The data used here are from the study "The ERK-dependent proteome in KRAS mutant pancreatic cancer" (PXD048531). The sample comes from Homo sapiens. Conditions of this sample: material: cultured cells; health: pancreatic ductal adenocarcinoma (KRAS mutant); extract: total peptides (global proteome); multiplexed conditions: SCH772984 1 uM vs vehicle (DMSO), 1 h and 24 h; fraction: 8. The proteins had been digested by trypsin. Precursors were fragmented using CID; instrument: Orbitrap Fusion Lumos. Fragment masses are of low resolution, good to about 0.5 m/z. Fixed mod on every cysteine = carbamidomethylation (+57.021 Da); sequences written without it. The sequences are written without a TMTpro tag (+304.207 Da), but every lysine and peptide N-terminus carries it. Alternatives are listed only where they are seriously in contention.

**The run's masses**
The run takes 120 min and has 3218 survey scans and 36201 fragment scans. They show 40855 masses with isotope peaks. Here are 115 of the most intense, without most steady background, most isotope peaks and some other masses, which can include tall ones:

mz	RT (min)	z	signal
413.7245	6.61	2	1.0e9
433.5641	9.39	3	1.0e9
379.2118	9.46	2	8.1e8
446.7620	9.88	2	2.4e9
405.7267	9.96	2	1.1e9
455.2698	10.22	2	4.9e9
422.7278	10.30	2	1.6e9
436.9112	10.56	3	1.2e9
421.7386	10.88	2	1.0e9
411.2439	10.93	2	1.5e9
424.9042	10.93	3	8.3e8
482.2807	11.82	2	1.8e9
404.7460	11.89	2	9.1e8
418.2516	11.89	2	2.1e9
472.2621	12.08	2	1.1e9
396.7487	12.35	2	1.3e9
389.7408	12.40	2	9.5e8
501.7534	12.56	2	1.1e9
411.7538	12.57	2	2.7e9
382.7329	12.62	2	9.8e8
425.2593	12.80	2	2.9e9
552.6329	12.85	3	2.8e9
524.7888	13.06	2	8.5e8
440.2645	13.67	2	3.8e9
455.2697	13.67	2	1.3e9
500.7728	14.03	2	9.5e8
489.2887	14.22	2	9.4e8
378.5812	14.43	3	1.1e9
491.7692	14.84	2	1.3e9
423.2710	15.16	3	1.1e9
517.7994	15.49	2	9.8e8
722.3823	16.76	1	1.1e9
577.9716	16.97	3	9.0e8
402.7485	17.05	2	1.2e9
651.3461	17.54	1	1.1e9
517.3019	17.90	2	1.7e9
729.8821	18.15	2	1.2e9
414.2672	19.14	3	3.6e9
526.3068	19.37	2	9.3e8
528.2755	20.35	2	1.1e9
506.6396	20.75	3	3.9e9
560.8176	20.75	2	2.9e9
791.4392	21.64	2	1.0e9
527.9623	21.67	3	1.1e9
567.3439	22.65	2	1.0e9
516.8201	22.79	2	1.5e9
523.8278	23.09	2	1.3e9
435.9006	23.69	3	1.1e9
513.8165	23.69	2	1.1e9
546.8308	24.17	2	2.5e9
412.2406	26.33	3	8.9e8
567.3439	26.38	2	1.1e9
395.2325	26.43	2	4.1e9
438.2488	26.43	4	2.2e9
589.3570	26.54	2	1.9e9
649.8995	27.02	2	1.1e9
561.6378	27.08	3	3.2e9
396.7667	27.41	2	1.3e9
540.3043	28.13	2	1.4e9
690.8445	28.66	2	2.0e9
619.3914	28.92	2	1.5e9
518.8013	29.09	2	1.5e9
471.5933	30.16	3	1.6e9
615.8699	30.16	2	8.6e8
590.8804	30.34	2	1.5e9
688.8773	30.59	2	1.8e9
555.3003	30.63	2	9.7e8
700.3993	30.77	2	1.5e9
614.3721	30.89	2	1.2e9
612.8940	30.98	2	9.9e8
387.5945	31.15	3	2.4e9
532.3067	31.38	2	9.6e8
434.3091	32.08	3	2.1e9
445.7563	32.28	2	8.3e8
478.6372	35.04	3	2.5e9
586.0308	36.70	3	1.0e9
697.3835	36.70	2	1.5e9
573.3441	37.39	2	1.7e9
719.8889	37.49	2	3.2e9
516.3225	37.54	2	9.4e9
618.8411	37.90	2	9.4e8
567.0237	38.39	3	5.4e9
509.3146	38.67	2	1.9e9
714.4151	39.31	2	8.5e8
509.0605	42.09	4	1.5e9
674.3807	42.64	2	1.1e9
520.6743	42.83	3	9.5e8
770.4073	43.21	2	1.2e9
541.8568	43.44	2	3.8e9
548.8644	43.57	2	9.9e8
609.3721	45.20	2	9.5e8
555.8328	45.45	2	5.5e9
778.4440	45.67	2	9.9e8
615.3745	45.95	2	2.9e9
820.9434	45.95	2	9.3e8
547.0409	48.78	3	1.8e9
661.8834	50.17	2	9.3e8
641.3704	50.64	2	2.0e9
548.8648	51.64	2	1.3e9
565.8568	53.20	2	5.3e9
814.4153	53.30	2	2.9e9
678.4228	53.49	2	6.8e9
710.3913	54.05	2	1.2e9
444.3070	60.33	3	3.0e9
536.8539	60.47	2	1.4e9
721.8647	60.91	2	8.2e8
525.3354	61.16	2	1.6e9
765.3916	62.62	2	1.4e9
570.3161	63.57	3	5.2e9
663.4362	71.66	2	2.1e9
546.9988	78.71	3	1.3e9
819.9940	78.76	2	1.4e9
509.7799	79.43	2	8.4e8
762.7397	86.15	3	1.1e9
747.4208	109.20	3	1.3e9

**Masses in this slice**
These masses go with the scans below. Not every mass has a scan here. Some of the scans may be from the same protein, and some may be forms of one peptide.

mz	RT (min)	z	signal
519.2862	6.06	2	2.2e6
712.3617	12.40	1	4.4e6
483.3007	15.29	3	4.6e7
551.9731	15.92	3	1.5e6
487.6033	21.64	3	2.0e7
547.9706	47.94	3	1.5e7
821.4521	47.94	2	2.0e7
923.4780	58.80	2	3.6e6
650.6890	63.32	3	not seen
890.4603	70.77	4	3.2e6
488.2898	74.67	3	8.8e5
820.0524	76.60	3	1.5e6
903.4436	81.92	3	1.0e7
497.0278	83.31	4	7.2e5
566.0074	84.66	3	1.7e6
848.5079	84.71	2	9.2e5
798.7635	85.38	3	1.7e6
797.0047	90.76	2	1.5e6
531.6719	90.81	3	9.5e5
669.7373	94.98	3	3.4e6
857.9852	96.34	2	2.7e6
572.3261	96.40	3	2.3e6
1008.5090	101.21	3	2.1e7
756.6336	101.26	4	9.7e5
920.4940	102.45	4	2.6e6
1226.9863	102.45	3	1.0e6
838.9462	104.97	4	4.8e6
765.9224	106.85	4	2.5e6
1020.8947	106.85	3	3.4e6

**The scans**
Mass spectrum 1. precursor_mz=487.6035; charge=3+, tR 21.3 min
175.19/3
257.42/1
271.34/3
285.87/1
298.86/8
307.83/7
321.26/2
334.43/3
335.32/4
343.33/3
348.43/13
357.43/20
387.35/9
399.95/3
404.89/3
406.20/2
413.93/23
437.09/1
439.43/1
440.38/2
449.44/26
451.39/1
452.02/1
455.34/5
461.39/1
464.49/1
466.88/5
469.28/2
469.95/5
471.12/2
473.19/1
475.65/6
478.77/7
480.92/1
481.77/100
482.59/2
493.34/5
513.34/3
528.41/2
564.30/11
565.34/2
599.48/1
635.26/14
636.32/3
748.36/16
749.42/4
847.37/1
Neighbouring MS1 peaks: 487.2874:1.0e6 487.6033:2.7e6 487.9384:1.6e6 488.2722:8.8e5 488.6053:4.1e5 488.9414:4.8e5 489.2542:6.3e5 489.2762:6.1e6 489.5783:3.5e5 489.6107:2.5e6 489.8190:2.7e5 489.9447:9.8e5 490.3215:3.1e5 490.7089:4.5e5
Peptide: AHTVLAASCAR
Posterior probability: 99%
Runners-up: n/a
Fragment ions: 481.77: p-H2O(3+) | 449.44: b6(2+) | 413.93: b5(2+) | 357.43: b4(2+) | 748.36: y7 | 635.26: y6 | 348.43: b4-H2O(2+) or a1 | 564.30: y5 | 307.83: b3(2+) | 493.34: y4 | 749.42: y7 M+1 | 404.89: b5-H2O(2+) | 513.34: b2 | 175.19: y1 | 636.32: y6 M+1 | 440.38: b6-H2O(2+) | 565.34: y5 M+1

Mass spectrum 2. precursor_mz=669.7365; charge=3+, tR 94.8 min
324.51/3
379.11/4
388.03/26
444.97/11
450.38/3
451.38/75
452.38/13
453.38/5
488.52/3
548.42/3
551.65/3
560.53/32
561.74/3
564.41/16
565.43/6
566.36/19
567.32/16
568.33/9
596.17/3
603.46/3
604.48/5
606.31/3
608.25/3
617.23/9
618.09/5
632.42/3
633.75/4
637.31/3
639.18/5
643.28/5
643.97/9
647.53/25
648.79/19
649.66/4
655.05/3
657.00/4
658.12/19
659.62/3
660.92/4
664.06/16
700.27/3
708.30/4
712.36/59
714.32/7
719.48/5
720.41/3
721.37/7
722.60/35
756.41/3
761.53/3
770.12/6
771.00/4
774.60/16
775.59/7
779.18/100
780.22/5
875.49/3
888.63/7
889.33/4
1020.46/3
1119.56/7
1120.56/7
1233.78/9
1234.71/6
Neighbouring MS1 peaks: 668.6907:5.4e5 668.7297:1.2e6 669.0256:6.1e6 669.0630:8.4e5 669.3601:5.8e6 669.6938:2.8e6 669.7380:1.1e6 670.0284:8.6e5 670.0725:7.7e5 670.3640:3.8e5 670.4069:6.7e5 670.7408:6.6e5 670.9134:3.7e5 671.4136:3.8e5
Peptide: STLIGEDVNPLIK
Posterior probability: 99%
Runners-up: n/a
Fragment ions: 779.18: b12(2+) | 451.38: y1 | 722.60: b11(2+) | 560.53: b8(2+) | 388.03: y4(2+) | 774.60: y4 | 664.06: p-H2O(3+) | 564.41: y2 | 452.38: y1 M+1 | 617.23: b9(2+) | 1233.78: b9 | 888.63: y5 | 775.59: y4 M+1 | 565.43: y2 M+1 | 1234.71: b9 M+1 | 719.48: b4

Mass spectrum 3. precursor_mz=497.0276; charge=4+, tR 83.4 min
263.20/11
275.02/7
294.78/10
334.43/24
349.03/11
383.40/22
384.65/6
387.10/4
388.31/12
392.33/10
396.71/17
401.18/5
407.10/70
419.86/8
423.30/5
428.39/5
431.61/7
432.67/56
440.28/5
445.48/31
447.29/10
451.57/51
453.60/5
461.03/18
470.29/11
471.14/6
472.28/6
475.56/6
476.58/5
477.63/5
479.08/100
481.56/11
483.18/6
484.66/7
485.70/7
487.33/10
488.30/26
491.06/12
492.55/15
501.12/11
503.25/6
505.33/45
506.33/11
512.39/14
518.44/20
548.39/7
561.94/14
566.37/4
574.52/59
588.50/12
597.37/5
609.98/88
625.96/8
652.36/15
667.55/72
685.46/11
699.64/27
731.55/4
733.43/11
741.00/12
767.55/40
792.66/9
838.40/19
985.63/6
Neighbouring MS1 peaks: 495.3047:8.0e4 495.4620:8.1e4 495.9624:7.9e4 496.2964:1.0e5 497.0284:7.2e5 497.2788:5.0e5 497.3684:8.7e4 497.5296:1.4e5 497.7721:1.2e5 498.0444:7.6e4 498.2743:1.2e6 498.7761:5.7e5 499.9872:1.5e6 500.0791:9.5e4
Peptide: SLFDAFHAGFHK
Posterior probability: 99%
Runners-up: n/a
Fragment ions: 609.98: y8(2+) | 667.55: y9(2+) | 407.10: y8(3+) | 574.52: y7(2+) | 451.57: y1 | 505.33: b2 | 767.55: b4 | 445.48: y9(3+) | 699.64: b10(2+) | 334.43: y6(3+) | 383.40: y7(3+) | 838.40: b5 | 396.71: y4(2+) | 652.36: b3 | 561.94: b7(2+) | 512.39: b11(3+) | 741.00: y10(2+) | 588.50: y2 or b8-H2O(2+) | 501.12: y6(2+) | 506.33: b2 M+1 | 392.33: b1 | 294.78: y2(2+) | 487.33: b2-H2O | 792.66: y4 | 625.96: b9(2+) | 985.63: b6 | 597.37: b8(2+)

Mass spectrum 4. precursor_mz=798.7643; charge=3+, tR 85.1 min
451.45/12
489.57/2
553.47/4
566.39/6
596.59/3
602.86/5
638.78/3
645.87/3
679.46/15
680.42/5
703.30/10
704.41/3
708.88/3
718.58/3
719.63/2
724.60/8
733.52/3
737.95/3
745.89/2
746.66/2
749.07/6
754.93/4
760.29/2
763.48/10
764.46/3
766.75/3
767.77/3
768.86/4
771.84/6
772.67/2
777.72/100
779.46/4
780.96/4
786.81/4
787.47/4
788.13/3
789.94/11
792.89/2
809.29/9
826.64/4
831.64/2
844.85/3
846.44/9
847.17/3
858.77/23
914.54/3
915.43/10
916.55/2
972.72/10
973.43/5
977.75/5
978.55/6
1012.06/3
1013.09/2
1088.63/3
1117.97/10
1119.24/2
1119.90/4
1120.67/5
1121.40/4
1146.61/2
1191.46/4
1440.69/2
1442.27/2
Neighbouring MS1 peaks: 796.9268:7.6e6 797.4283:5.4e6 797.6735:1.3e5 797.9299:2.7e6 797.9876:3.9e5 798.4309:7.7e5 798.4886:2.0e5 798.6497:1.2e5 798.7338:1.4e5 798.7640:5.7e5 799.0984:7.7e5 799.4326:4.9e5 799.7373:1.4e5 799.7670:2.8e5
Peptide: GLNELM[Oxidation]NVCQHVLDK
Posterior probability: 99%
Runners-up: n/a
Fragment ions: 858.77: b12(2+) | 679.46: y3 | 451.45: y1 | 972.72: b14(2+) | 915.43: y5 or b13(2+) | 809.29: b11(2+) | 978.55: b6 | 566.39: y2 | 680.42: y3 M+1 | 708.88: y9(2+) | 831.64: b5

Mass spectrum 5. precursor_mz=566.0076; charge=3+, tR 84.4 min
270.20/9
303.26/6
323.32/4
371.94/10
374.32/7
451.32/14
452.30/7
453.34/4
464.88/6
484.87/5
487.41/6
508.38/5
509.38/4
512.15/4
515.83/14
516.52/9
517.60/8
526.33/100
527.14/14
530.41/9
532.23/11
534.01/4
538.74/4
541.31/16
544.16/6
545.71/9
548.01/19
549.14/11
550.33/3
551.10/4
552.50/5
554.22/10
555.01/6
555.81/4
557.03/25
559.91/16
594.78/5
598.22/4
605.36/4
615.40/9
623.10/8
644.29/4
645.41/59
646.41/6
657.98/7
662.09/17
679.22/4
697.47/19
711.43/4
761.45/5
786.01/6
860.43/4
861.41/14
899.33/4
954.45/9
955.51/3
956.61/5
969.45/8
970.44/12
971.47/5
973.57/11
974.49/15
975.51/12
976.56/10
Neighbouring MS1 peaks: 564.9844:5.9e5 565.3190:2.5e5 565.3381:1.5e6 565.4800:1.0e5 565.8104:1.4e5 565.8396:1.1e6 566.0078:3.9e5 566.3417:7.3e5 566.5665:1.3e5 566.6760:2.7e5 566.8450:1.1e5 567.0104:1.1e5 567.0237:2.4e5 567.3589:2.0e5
Peptide: VQLPPEIQLAQR
Posterior probability: 99%
Runners-up: n/a
Fragment ions: 526.33: y9(2+) | 645.41: b3 | 697.47: b10(2+) | 662.09: b9(2+) | 541.31: b7(2+) | 532.23: b2 | 371.94: b4(2+) | 615.40: y5 | 954.45: y8 | 374.32: y3 | 303.26: y2 | 487.41: y4 | 646.41: b3 M+1 | 484.87: b6(2+) | 955.51: y8 M+1

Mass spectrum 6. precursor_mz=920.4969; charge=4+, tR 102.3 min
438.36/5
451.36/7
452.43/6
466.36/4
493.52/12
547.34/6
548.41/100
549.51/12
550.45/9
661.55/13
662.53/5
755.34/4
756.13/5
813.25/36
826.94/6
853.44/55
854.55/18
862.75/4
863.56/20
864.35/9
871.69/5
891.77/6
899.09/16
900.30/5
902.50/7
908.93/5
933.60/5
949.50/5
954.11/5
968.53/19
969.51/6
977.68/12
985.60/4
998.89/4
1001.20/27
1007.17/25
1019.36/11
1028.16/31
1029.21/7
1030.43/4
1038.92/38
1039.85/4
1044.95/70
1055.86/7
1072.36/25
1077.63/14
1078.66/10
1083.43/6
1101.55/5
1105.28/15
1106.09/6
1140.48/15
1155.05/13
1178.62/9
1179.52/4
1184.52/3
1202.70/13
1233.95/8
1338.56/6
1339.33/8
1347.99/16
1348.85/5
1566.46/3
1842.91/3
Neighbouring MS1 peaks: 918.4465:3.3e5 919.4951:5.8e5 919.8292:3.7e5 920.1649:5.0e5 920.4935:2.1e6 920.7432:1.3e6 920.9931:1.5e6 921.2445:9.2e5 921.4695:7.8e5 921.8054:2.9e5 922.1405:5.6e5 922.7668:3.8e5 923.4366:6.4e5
Peptide: FSNSIPQSQTGNSETATPTNVDLPQVIPK
Posterior probability: 90%
Runners-up: n/a
Fragment ions: 548.41: y2 | 853.44: b5 | 813.25: y12(2+) | 1028.16: b17(2+) | 863.56: y13(2+) | 968.53: b16-H2O(2+) or y6-NH3 | 854.55: b5 M+1 | 899.09: y14(2+) | 1347.99: b23(2+) | 661.55: y3 | 977.68: b16(2+) | 549.51: y2 M+1 | 493.52: y6(2+) | 1019.36: b17-H2O(2+) | 1233.95: b21(2+) | 451.36: y1 | 891.77: b14(2+) | 949.50: y15(2+) | 662.53: y3 M+1 | 871.69: y5-NH3 | 985.60: y6 | 1566.46: b27(2+)

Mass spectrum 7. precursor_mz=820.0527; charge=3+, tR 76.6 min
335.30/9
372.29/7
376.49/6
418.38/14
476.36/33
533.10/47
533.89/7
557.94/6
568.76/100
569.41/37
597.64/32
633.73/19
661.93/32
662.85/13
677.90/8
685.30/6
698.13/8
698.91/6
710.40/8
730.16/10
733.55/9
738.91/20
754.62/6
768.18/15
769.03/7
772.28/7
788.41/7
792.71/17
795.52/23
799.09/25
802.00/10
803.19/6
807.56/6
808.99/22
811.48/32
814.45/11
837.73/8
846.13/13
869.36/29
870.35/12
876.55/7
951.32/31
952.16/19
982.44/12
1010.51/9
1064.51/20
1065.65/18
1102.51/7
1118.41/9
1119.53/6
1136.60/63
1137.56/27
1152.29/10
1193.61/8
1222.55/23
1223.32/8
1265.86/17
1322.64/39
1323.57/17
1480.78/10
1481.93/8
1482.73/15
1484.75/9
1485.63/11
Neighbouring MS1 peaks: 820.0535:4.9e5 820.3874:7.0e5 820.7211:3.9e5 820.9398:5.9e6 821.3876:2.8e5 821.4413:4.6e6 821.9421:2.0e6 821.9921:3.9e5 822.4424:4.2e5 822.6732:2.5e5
Peptide: QM[Oxidation]EELIEEPGLTCCICR
Posterior probability: 99%
Runners-up: n/a
Fragment ions: 568.76: y9(2+) | 1136.60: y9 | 533.10: b6(2+) | 1322.64: b8 | 476.36: b5(2+) | 597.64: b7(2+) | 661.93: b8(2+) | 951.32: b5 | 869.36: y6 | 1137.56: y9 M+1 | 795.52: b11(2+) | 738.91: b10(2+) | 1064.51: b6 | 952.16: b5 M+1 | 633.73: y10(2+) | 1323.57: b8 M+1 | 768.18: y5 | 846.13: b12(2+) | 870.35: y6 M+1 | 982.44: y7 | 802.00: y13-H2O(2+) | 335.30: y2 | 698.13: y11(2+) | 710.40: b9(2+) | 1193.61: b7 | 769.03: y5 M+1 | 754.62: y12(2+)

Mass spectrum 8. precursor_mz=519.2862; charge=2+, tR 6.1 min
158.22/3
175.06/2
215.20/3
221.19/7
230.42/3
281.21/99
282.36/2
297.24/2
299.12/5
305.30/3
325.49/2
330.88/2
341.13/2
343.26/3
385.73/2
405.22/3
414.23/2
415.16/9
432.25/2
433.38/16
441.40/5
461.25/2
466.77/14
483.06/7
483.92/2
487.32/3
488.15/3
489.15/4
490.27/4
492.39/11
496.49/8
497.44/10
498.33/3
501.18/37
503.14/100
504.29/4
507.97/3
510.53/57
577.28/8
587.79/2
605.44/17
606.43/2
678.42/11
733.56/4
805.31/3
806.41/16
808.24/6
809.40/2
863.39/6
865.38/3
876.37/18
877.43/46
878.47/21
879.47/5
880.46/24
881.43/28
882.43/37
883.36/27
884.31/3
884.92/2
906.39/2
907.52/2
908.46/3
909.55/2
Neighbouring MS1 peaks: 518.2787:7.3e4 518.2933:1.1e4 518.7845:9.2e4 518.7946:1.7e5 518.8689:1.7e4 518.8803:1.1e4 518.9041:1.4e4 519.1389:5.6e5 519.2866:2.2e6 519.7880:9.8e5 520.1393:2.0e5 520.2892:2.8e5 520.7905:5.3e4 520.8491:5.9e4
Peptide: QGSTQGR
Posterior probability: 98%
Runners-up: n/a
Fragment ions: 510.53: p-H2O(2+) | 605.44: y6 | 806.41: b5 | 433.38: b1 | 678.42: b4 | 577.28: b3 | 863.39: b6 | 215.20: y2-NH3 | 343.26: y3-NH3 | 405.22: a1 | 461.25: y4 | 606.43: y6 M+1 | 175.06: y1

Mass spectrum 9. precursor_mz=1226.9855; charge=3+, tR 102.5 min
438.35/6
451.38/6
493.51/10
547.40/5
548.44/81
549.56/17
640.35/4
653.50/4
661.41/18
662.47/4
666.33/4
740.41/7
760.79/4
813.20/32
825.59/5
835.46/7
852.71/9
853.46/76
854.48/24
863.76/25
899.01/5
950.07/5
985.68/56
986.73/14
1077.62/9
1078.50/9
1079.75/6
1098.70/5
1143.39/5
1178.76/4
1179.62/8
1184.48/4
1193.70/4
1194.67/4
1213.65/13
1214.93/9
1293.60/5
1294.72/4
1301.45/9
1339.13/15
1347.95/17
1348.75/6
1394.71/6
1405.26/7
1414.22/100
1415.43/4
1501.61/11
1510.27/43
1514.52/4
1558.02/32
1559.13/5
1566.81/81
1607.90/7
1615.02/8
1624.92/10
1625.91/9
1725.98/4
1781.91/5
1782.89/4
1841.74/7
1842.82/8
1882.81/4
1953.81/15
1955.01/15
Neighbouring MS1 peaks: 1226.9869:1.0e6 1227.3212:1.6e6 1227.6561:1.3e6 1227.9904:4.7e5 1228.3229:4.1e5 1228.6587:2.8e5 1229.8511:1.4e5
The same neutral mass as scan 6, at another charge and at about the same time. Recurring here: scan 6's y1, y2, y3, y6, y6(2+), y12(2+), y13(2+) and y14(2+).
Peptide: FSNSIPQSQTGNSETATPTNVDLPQVIPK
Posterior probability: 99%
Runners-up: n/a
Fragment ions: 1414.22: y24(2+) | 548.44: y2 | 853.46: b5 | 985.68: y6 | 813.20: y12(2+) | 863.76: y13(2+) | 854.48: b5 M+1 | 661.41: y3 | 549.56: y2 M+1 | 1347.95: b23(2+) | 1339.13: b23-H2O(2+) or b23-NH3(2+) | 1953.81: b16 | 986.73: y6 M+1 | 1213.65: y8 | 1624.92: y12 | 493.51: y6(2+) | 1078.50: b7 | 1301.45: y22(2+) | 1625.91: y12 M+1 | 1615.02: b28(2+) | 1607.90: y12-NH3 | 835.46: b5-H2O | 740.41: b4 | 451.38: y1 | 1394.71: b10 | 899.01: y14(2+) | 1781.91: b14 | 1143.39: y19(2+) | 1293.60: b9 | 1098.70: y7 | 653.50: b3 | 1882.81: b15 | 1725.98: y13 | 662.47: y3 M+1 | 1193.70: y20(2+) | 1782.89: b14 M+1

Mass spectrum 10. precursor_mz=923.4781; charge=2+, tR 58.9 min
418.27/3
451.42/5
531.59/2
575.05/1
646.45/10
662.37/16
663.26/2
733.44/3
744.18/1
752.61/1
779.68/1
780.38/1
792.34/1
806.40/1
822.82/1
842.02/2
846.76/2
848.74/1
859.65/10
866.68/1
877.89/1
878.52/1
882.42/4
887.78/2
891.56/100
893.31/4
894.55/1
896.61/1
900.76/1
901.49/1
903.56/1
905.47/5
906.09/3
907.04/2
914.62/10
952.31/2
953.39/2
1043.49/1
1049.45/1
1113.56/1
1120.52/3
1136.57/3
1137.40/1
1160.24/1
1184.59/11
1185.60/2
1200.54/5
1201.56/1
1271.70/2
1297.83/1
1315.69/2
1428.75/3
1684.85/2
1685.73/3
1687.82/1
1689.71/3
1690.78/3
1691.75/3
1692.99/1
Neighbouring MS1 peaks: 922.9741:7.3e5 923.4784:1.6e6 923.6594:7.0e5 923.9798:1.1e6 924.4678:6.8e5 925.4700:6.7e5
Peptide: ILDM[Oxidation]CCAPGGK
Posterior probability: 99%
Runners-up: n/a
Fragment ions: 662.37: y4 | 1184.59: b7 | 646.45: b3 | 914.62: p-H2O(2+) | 1200.54: y8 | 451.42: y1 | 893.31: y6 | 1428.75: y10 | 418.27: b1 | 733.44: y5 | 531.59: b2 | 663.26: y4 M+1 | 1185.60: b7 M+1 | 1201.56: y8 M+1

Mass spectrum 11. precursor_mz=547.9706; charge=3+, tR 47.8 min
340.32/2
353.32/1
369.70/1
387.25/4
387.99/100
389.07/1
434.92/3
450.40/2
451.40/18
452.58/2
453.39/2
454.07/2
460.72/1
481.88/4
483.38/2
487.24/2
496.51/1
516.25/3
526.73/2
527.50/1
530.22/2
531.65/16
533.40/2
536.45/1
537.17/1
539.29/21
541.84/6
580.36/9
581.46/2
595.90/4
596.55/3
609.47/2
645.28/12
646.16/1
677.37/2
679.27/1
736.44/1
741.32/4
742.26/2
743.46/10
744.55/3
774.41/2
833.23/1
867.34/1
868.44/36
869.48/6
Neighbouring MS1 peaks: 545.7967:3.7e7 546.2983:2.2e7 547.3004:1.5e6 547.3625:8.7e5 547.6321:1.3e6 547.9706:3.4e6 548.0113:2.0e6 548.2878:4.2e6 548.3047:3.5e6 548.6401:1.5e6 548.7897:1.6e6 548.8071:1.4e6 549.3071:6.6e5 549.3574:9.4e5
Peptide: EGDYVPPEK
Posterior probability: 95%
Runners-up: n/a
Fragment ions: 387.99: y4(2+) | 868.44: b5 | 451.40: y1 | 531.65: b7(2+) | 580.36: y2 | 869.48: b5 M+1 | 595.90: y8-H2O(2+) | 434.92: b5(2+) | 581.46: y2 M+1 | 452.58: y1 M+1

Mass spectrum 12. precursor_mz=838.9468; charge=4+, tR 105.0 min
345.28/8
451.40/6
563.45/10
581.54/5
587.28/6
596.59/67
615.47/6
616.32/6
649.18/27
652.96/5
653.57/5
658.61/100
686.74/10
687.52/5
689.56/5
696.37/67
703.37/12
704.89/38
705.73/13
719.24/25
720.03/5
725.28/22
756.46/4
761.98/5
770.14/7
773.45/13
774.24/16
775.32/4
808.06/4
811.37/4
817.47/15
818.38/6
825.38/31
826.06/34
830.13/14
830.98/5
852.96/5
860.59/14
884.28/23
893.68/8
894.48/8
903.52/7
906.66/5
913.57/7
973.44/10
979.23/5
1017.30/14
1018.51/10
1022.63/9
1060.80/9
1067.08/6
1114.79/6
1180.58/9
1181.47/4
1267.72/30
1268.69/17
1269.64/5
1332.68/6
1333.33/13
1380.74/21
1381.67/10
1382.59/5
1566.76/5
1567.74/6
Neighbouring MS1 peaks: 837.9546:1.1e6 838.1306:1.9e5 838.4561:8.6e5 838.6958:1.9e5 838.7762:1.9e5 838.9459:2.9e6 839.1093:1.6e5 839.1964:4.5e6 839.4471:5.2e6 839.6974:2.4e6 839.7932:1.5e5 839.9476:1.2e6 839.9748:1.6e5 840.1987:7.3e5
Peptide: RVEPPELPADLQHWISYNEASSQLLR
Posterior probability: 99%
Runners-up: n/a
Fragment ions: 658.61: b14(3+) | 596.59: b13(3+) | 696.37: b15(3+) | 704.89: b10(2+) | 825.38: b12(2+) | 1267.72: y11 | 649.18: y16(3+) | 884.28: b20(3+) | 725.28: b16(3+) | 1380.74: y12 | 1268.69: y11 M+1 | 774.24: y7 | 817.47: b18(3+) | 1017.30: y9 | 860.59: b19(3+) | 703.37: y6 | 563.45: b7(2+) | 973.44: y16(2+) | 1381.67: y12 M+1 | 1180.58: y10 | 1022.63: b24(3+) | 345.28: b3(2+) | 894.48: b13(2+) | 903.52: y8 | 1332.68: y23(2+) | 1114.79: y19(2+) | 1567.74: y13 M+1 | 689.56: b3 | 1566.76: y13 | 756.46: y7-H2O | 1181.47: y10 M+1 | 775.32: y7 M+1

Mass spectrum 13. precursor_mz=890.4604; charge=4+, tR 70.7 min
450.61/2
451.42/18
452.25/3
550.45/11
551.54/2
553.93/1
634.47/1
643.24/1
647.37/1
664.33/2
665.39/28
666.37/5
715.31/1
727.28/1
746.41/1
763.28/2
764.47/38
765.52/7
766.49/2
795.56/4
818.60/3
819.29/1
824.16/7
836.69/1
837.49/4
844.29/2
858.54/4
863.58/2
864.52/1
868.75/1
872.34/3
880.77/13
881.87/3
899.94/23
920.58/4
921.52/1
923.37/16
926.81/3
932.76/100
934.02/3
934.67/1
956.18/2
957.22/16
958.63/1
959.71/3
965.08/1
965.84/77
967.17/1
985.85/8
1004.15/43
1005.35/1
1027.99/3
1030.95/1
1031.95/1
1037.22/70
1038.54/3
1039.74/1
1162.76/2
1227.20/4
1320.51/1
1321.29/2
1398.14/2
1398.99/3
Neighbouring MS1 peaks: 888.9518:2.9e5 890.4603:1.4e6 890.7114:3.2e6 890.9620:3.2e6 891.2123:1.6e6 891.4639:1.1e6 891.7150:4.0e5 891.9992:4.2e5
Peptide: EGHSPEGSTVTYHLLGPQEEGEGVVDVK
Posterior probability: 99%
Runners-up: n/a
Fragment ions: 932.76: b24(3+) | 965.84: b25(3+) | 1037.22: b27(3+) | 1004.15: b26(3+) | 764.47: y4 | 665.39: y3 | 451.42: y1 | 957.22: b15(2+) | 923.37: b6-H2O | 880.77: y14(2+) or b22(3+) | 550.45: y2 | 765.52: y4 M+1 | 824.16: y13(2+) | 666.37: y3 M+1 | 1227.20: b20(2+) | 920.58: y6 | 795.56: y12(2+) | 452.25: y1 M+1 | 863.58: y5 | 551.54: y2 M+1 | 864.52: y5 M+1 | 921.52: y6 M+1

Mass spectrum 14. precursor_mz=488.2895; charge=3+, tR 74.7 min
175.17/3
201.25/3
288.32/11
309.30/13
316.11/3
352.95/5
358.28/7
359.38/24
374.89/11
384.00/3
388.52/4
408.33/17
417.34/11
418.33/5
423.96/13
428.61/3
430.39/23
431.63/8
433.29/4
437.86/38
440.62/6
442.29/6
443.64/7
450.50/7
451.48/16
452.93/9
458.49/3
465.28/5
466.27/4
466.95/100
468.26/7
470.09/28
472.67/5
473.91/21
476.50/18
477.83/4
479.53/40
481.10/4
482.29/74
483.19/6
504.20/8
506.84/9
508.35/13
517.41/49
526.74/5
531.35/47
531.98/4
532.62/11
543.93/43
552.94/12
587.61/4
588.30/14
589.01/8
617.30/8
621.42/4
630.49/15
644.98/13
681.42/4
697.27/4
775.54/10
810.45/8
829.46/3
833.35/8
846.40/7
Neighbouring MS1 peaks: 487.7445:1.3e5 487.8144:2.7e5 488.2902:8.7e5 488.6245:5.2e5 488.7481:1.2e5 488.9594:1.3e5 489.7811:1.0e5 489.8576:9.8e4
Peptide: QALSEVTAALR
Posterior probability: 99%
Runners-up: n/a
Fragment ions: 466.95: b6(2+) | 482.29: p-H2O(3+) | 517.41: b7(2+) | 531.35: y5 | 543.93: b8-H2O(2+) | 359.38: y3 | 430.39: y4 | 476.50: a2 | 408.33: b5-H2O(2+) | 630.49: y6 | 588.30: b9(2+) | 644.98: b10(2+) | 508.35: b7-H2O(2+) | 309.30: b3(2+) | 423.96: y8(2+) | 552.94: b8(2+) | 288.32: y2 | 417.34: b5(2+) | 433.29: b1 | 175.17: y1

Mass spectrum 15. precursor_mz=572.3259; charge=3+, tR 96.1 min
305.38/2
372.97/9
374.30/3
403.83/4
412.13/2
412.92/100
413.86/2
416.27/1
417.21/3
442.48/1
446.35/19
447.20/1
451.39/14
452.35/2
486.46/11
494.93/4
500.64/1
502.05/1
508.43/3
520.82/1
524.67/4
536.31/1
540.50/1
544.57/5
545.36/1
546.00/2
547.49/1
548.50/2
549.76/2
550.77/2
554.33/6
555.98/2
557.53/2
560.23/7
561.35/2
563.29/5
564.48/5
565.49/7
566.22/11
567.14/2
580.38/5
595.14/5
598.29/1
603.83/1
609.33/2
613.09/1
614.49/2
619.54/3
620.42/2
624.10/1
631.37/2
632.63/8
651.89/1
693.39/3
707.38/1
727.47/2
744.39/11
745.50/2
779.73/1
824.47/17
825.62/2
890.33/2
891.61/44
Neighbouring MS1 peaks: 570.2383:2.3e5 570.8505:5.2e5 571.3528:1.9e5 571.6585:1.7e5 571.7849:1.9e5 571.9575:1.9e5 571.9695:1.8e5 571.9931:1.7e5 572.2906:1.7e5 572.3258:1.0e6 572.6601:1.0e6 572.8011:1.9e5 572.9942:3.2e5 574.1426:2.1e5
Peptide: DPNLFPFEK
Posterior probability: 99%
Runners-up: n/a
Fragment ions: 412.92: y4(2+) | 891.61: b5 | 446.35: b5(2+) | 824.47: y4 | 451.39: y1 | 486.46: y5(2+) | 744.39: b4 | 372.97: b4(2+) | 580.38: y2 | 494.93: b6(2+) | 727.47: y3 | 825.62: y4 M+1 | 745.50: b4 M+1 | 452.35: y1 M+1

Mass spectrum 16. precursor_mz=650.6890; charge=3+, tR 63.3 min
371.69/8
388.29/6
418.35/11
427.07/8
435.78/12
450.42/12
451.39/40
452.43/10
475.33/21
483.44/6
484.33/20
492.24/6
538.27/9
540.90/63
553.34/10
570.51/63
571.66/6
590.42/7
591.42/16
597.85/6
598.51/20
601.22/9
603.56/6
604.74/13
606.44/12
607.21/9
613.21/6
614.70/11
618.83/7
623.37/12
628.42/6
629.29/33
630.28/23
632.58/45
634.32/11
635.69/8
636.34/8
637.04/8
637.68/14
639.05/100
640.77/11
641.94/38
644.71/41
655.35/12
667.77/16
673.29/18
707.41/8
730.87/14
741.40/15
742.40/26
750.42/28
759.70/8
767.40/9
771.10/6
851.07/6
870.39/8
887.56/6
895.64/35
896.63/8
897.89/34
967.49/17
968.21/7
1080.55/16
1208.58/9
Peptide: ISETTMLQSGM[Oxidation]K
Posterior probability: 99%
Runners-up: n/a
Fragment ions: 540.90: b7(2+) | 644.71: p-H2O(3+) | 451.39: y1 | 750.42: b11(2+) | 742.40: y4 | 475.33: b6-H2O(2+) | 484.33: b6(2+) | 967.49: b6 | 1080.55: b7 | 741.40: b11-H2O(2+) | 604.74: b8(2+) | 435.78: y5(2+) | 655.35: y3 | 606.44: a3 | 634.32: b3 | 418.35: b1 | 452.43: y1 M+1 | 1208.58: b8 | 870.39: y5 | 371.69: y4(2+) | 707.41: a4 | 492.24: y6(2+) | 483.44: y6-H2O(2+)

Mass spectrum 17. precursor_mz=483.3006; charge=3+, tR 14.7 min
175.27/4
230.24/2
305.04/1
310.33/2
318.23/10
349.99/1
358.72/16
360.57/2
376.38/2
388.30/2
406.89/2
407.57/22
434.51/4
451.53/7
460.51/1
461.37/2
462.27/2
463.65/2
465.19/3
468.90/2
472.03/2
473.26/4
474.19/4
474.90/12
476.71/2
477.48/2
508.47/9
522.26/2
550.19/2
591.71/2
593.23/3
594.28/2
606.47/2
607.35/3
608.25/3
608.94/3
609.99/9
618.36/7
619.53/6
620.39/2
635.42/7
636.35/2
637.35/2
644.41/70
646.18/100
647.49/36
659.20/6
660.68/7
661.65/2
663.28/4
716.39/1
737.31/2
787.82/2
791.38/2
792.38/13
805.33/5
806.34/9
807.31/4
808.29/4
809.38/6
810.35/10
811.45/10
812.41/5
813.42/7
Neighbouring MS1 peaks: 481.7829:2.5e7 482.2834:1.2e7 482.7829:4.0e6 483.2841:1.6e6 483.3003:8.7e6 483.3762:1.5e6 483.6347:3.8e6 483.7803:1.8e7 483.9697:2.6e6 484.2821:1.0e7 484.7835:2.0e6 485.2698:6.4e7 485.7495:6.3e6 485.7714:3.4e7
Peptide: SSRPPPAK
Posterior probability: 95%
Runners-up: n/a
Fragment ions: 407.57: y5(2+) | 358.72: y4(2+) | 318.23: b3(2+) | 635.42: b3 | 461.37: b2-H2O | 636.35: b3 M+1

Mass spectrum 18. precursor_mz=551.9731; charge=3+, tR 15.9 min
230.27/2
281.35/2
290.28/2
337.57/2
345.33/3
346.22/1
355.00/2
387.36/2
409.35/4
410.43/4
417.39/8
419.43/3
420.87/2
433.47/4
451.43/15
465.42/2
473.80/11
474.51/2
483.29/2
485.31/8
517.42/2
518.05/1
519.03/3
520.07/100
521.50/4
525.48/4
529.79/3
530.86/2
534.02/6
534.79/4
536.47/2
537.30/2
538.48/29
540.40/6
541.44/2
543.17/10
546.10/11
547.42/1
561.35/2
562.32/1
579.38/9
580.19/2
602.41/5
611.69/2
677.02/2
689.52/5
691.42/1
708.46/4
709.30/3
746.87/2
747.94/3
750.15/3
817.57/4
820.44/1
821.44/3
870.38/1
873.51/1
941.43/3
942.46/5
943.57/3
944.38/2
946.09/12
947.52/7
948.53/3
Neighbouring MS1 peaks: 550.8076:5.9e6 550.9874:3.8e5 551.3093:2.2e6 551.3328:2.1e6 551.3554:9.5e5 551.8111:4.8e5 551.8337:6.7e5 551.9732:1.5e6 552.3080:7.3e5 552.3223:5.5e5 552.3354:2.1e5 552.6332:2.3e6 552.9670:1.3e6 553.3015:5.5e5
Peptide: QQQQEEQK
Posterior probability: 99%
Runners-up: n/a
Fragment ions: 538.48: b6(2+) or y6-H2O(2+) | 451.43: y1 | 546.10: p-H2O(3+) | 473.80: b5(2+) | 579.38: y2 | 689.52: b3 | 409.35: b4(2+) | 817.57: b4 | 708.46: y3 | 419.43: y4(2+) | 483.29: y5(2+) | 561.35: b2 | 580.19: y2 M+1

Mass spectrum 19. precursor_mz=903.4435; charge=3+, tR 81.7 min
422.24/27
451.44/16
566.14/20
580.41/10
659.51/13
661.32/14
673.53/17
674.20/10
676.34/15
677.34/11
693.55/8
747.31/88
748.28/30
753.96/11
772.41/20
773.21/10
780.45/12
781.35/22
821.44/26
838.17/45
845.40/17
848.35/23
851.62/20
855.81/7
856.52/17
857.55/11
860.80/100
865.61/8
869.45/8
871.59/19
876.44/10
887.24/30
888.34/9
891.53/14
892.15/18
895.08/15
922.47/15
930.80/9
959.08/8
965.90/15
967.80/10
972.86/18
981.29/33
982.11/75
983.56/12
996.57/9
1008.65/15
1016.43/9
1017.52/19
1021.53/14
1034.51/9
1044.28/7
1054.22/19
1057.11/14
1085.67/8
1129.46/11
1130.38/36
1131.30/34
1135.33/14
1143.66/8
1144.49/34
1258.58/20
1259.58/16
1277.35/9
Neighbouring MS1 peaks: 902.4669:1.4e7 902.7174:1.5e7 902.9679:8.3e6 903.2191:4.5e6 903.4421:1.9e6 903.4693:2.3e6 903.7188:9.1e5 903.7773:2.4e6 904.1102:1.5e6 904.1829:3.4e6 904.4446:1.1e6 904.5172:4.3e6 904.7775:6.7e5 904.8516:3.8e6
Peptide: DLQCPVLQSSELEGTPEVSCR
Posterior probability: 90%
Runners-up: n/a
Fragment ions: 747.31: y6 | 838.17: b12(2+) | 1130.38: b7 | 1144.49: b18(2+) | 981.29: b15(2+) | 748.28: y6 M+1 | 422.24: y3 | 821.44: b4 | 848.35: y7 | 772.41: b11-H2O(2+) | 1017.52: b6 | 661.32: b3 | 1034.51: y9 | 930.80: b14(2+) | 1085.67: b17-H2O(2+)

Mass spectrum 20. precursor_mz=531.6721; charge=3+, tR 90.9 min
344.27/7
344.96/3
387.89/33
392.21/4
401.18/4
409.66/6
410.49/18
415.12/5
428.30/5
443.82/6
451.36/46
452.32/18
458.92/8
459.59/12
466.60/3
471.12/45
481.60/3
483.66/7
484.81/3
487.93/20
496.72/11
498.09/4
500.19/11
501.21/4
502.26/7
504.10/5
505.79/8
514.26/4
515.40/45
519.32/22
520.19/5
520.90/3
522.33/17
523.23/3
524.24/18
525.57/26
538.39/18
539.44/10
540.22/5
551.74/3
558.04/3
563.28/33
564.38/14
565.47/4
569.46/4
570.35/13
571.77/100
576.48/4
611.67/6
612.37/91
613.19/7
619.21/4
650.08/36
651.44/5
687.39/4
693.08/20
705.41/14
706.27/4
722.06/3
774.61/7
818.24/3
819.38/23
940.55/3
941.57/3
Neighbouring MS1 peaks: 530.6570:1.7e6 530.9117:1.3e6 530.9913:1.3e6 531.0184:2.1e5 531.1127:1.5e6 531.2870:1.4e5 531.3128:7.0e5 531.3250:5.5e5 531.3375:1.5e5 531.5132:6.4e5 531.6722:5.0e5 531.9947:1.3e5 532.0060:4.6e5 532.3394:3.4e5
Peptide: WVTQPLLK
Posterior probability: 90%
Runners-up: n/a
Fragment ions: 571.77: b7(2+) | 451.36: y1 | 515.40: b6(2+) | 387.89: y4(2+) | 819.38: b4 | 452.32: y1 M+1 | 410.49: b4(2+) | 458.92: b5(2+) | 774.61: y4 | 502.26: y6(2+)

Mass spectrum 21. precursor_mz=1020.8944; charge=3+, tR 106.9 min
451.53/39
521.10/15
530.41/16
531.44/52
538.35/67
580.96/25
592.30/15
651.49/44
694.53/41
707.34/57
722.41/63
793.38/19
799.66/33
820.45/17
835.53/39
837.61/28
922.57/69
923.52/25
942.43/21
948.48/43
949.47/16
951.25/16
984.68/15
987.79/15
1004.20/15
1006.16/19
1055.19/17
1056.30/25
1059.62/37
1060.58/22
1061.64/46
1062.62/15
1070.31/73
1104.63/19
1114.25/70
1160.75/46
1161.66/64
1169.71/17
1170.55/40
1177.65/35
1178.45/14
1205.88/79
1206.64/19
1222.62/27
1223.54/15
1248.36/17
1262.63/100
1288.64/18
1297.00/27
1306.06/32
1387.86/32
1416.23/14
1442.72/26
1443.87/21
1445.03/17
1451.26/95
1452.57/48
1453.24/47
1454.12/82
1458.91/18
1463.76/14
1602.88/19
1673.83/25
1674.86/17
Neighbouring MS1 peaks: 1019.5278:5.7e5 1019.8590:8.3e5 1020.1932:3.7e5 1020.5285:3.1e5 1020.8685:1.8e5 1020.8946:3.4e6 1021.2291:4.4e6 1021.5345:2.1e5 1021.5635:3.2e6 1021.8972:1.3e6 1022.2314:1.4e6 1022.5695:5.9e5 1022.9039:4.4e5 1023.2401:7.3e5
Peptide: SLSDIQIVQVACGYYHSLALSK
Posterior probability: 99%
Runners-up: n/a
Fragment ions: 1262.63: b20(2+) | 1205.88: b19(2+) | 1070.31: b16(2+) | 922.57: y6 | 538.35: y2 | 722.41: y4 | 707.34: b4 | 1061.64: b7 | 1160.75: b8 | 651.49: y3 | 948.48: b6 | 1170.55: b18(2+) | 835.53: y5 | 1059.62: y7 | 1177.65: y18(2+) | 1306.06: b21(2+) | 1387.86: b10 | 837.61: y12(2+) | 1222.62: y8 | 1442.72: y10 | 580.96: b8(2+) | 1673.83: y12 | 923.52: y6 M+1 | 1060.58: y7 M+1 | 942.43: y14-NH3(2+) or y14-H2O(2+) | 1443.87: y10 M+1 | 1104.63: b17-H2O(2+) | 793.38: y11-NH3(2+) or y11-H2O(2+) | 1602.88: y11 | 1458.91: b11 | 1288.64: b9 | 820.45: b5 | 1674.86: y12 M+1 | 951.25: y14(2+) | 949.47: b6 M+1 | 530.41: y7(2+) | 592.30: b3 | 1223.54: y8 M+1 | 1062.62: b7 M+1

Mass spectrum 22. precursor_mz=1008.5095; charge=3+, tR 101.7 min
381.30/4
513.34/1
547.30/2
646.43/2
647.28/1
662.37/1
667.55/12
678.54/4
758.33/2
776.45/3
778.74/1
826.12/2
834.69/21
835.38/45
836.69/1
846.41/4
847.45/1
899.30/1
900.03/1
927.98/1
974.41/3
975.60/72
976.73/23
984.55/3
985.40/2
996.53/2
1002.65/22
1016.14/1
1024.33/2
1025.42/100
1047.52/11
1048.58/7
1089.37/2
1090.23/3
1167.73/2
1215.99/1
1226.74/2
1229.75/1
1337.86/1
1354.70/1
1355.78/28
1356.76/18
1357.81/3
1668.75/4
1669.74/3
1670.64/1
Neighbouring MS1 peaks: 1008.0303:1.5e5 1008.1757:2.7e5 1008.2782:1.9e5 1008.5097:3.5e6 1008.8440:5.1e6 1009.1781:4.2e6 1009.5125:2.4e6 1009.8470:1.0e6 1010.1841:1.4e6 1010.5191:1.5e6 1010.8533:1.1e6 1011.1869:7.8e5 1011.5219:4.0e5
Peptide: LLDSLEPPGEPGPSTNIPENDTVDGR
Posterior probability: 99%
Runners-up: n/a
Fragment ions: 1025.42: y20(2+) | 975.60: b6 | 835.38: y16(2+) | 1355.78: b10 | 1356.76: b10 M+1 | 1668.75: y16 | 846.41: b5 | 678.54: b10(2+) | 984.55: y9-H2O | 1669.74: y16 M+1 | 776.45: y7 | 547.30: y5 | 826.12: y16-H2O(2+) | 847.45: b5 M+1

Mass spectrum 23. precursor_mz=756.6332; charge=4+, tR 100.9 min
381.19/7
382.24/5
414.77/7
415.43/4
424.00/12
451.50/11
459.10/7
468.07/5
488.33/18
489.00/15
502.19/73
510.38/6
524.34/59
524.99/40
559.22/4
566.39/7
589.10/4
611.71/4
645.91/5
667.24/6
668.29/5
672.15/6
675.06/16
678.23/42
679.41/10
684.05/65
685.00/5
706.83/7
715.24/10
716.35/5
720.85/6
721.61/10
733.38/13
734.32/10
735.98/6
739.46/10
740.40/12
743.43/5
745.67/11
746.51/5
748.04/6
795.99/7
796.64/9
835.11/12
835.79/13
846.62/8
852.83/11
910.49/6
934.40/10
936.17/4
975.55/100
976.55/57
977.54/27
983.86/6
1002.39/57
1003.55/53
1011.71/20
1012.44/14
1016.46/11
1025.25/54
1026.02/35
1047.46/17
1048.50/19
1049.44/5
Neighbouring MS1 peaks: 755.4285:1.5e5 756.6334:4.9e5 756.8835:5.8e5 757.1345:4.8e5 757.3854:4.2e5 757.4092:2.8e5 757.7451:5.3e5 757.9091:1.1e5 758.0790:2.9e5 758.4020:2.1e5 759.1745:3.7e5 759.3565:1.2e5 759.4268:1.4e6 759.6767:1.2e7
Same neutral mass as scan 22, at another charge. The peaks in common include that scan's b5, b6, y16(2+) and y20(2+).
Peptide: LLDSLEPPGEPGPSTNIPENDTVDGR
Posterior probability: 60%
Runners-up: n/a
Fragment ions: 975.55: b6 | 1002.39: y9 | 1025.25: y20(2+) | 1011.71: b17(2+) | 733.38: b4 | 835.11: y16(2+) | 715.24: b4-H2O | 846.62: b5 | 716.35: b4-H2O M+1

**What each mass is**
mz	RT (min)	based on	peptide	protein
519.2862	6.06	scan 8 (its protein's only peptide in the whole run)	QGSTQGR	FEN1 (rests on one peptide)
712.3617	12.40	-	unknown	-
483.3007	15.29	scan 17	SSRPPPAK	NOP2
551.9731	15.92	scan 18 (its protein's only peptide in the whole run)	QQQQEEQK	GIGYF1 (rests on one peptide)
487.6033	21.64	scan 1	AHTVLAASCAR	THEM6
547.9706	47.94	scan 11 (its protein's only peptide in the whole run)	EGDYVPPEK	PES1 (rests on one peptide)
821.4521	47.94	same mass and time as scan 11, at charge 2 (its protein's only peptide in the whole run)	EGDYVPPEK	PES1 (rests on one peptide)
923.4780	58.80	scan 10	ILDM[Oxidation]CCAPGGK	NOP2
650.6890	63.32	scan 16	ISETTMLQSGM[Oxidation]K	AFDN
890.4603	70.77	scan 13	EGHSPEGSTVTYHLLGPQEEGEGVVDVK	PEX14
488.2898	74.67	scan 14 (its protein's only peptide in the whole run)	QALSEVTAALR	STIM1 (rests on one peptide)
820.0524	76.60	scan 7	QM[Oxidation]EELIEEPGLTCCICR	UBR4
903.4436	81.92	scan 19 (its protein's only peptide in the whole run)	DLQCPVLQSSELEGTPEVSCR	RPP40 (rests on one peptide)
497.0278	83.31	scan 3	SLFDAFHAGFHK	HERC4
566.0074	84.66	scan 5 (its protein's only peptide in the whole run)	VQLPPEIQLAQR	RRP1 (rests on one peptide)
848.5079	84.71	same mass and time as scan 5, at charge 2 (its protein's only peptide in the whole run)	VQLPPEIQLAQR	RRP1 (rests on one peptide)
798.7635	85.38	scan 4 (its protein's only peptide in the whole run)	GLNELM[Oxidation]NVCQHVLDK	POLR1D (rests on one peptide)
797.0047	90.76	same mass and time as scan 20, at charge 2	WVTQPLLK	MSH3
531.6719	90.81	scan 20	WVTQPLLK	MSH3
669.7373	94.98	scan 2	STLIGEDVNPLIK	MSH3
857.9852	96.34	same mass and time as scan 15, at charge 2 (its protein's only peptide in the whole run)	DPNLFPFEK	MRPL40 (rests on one peptide)
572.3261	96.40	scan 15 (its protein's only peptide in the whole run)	DPNLFPFEK	MRPL40 (rests on one peptide)
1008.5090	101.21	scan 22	LLDSLEPPGEPGPSTNIPENDTVDGR	TFG
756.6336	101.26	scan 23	LLDSLEPPGEPGPSTNIPENDTVDGR (uncertain)	TFG, if the peptide is right
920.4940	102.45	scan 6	FSNSIPQSQTGNSETATPTNVDLPQVIPK	NOP2
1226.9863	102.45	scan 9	FSNSIPQSQTGNSETATPTNVDLPQVIPK	NOP2
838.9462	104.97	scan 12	RVEPPELPADLQHWISYNEASSQLLR	THEM6
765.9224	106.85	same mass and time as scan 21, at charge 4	SLSDIQIVQVACGYYHSLALSK	HERC4
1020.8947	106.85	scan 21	SLSDIQIVQVACGYYHSLALSK	HERC4

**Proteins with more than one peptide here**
- Scans 1 and 12: 2 peptides of Protein THEM6 (THEM6, Q8WUY1). These scans cover residues 96-106 and 171-196 of its 208 residues.
- Scans 2 and 20: 2 peptides of DNA mismatch repair protein Msh3 (MSH3, P20585). These scans cover residues 337-349 and 579-586 of its 1137 residues.
- Scans 3 and 21: 2 peptides of Probable E3 ubiquitin-protein ligase HERC4 (HERC4, Q5GLZ8). These scans cover residues 133-154 and 911-922 of its 1057 residues.
- Scans 6, 9, 10 and 17: 3 peptides of 28S rRNA (cytosine(4447)-C(5))-methyltransferase (NOP2, P46087). These scans cover residues 388-398, 587-615 and 790-797 of its 812 residues.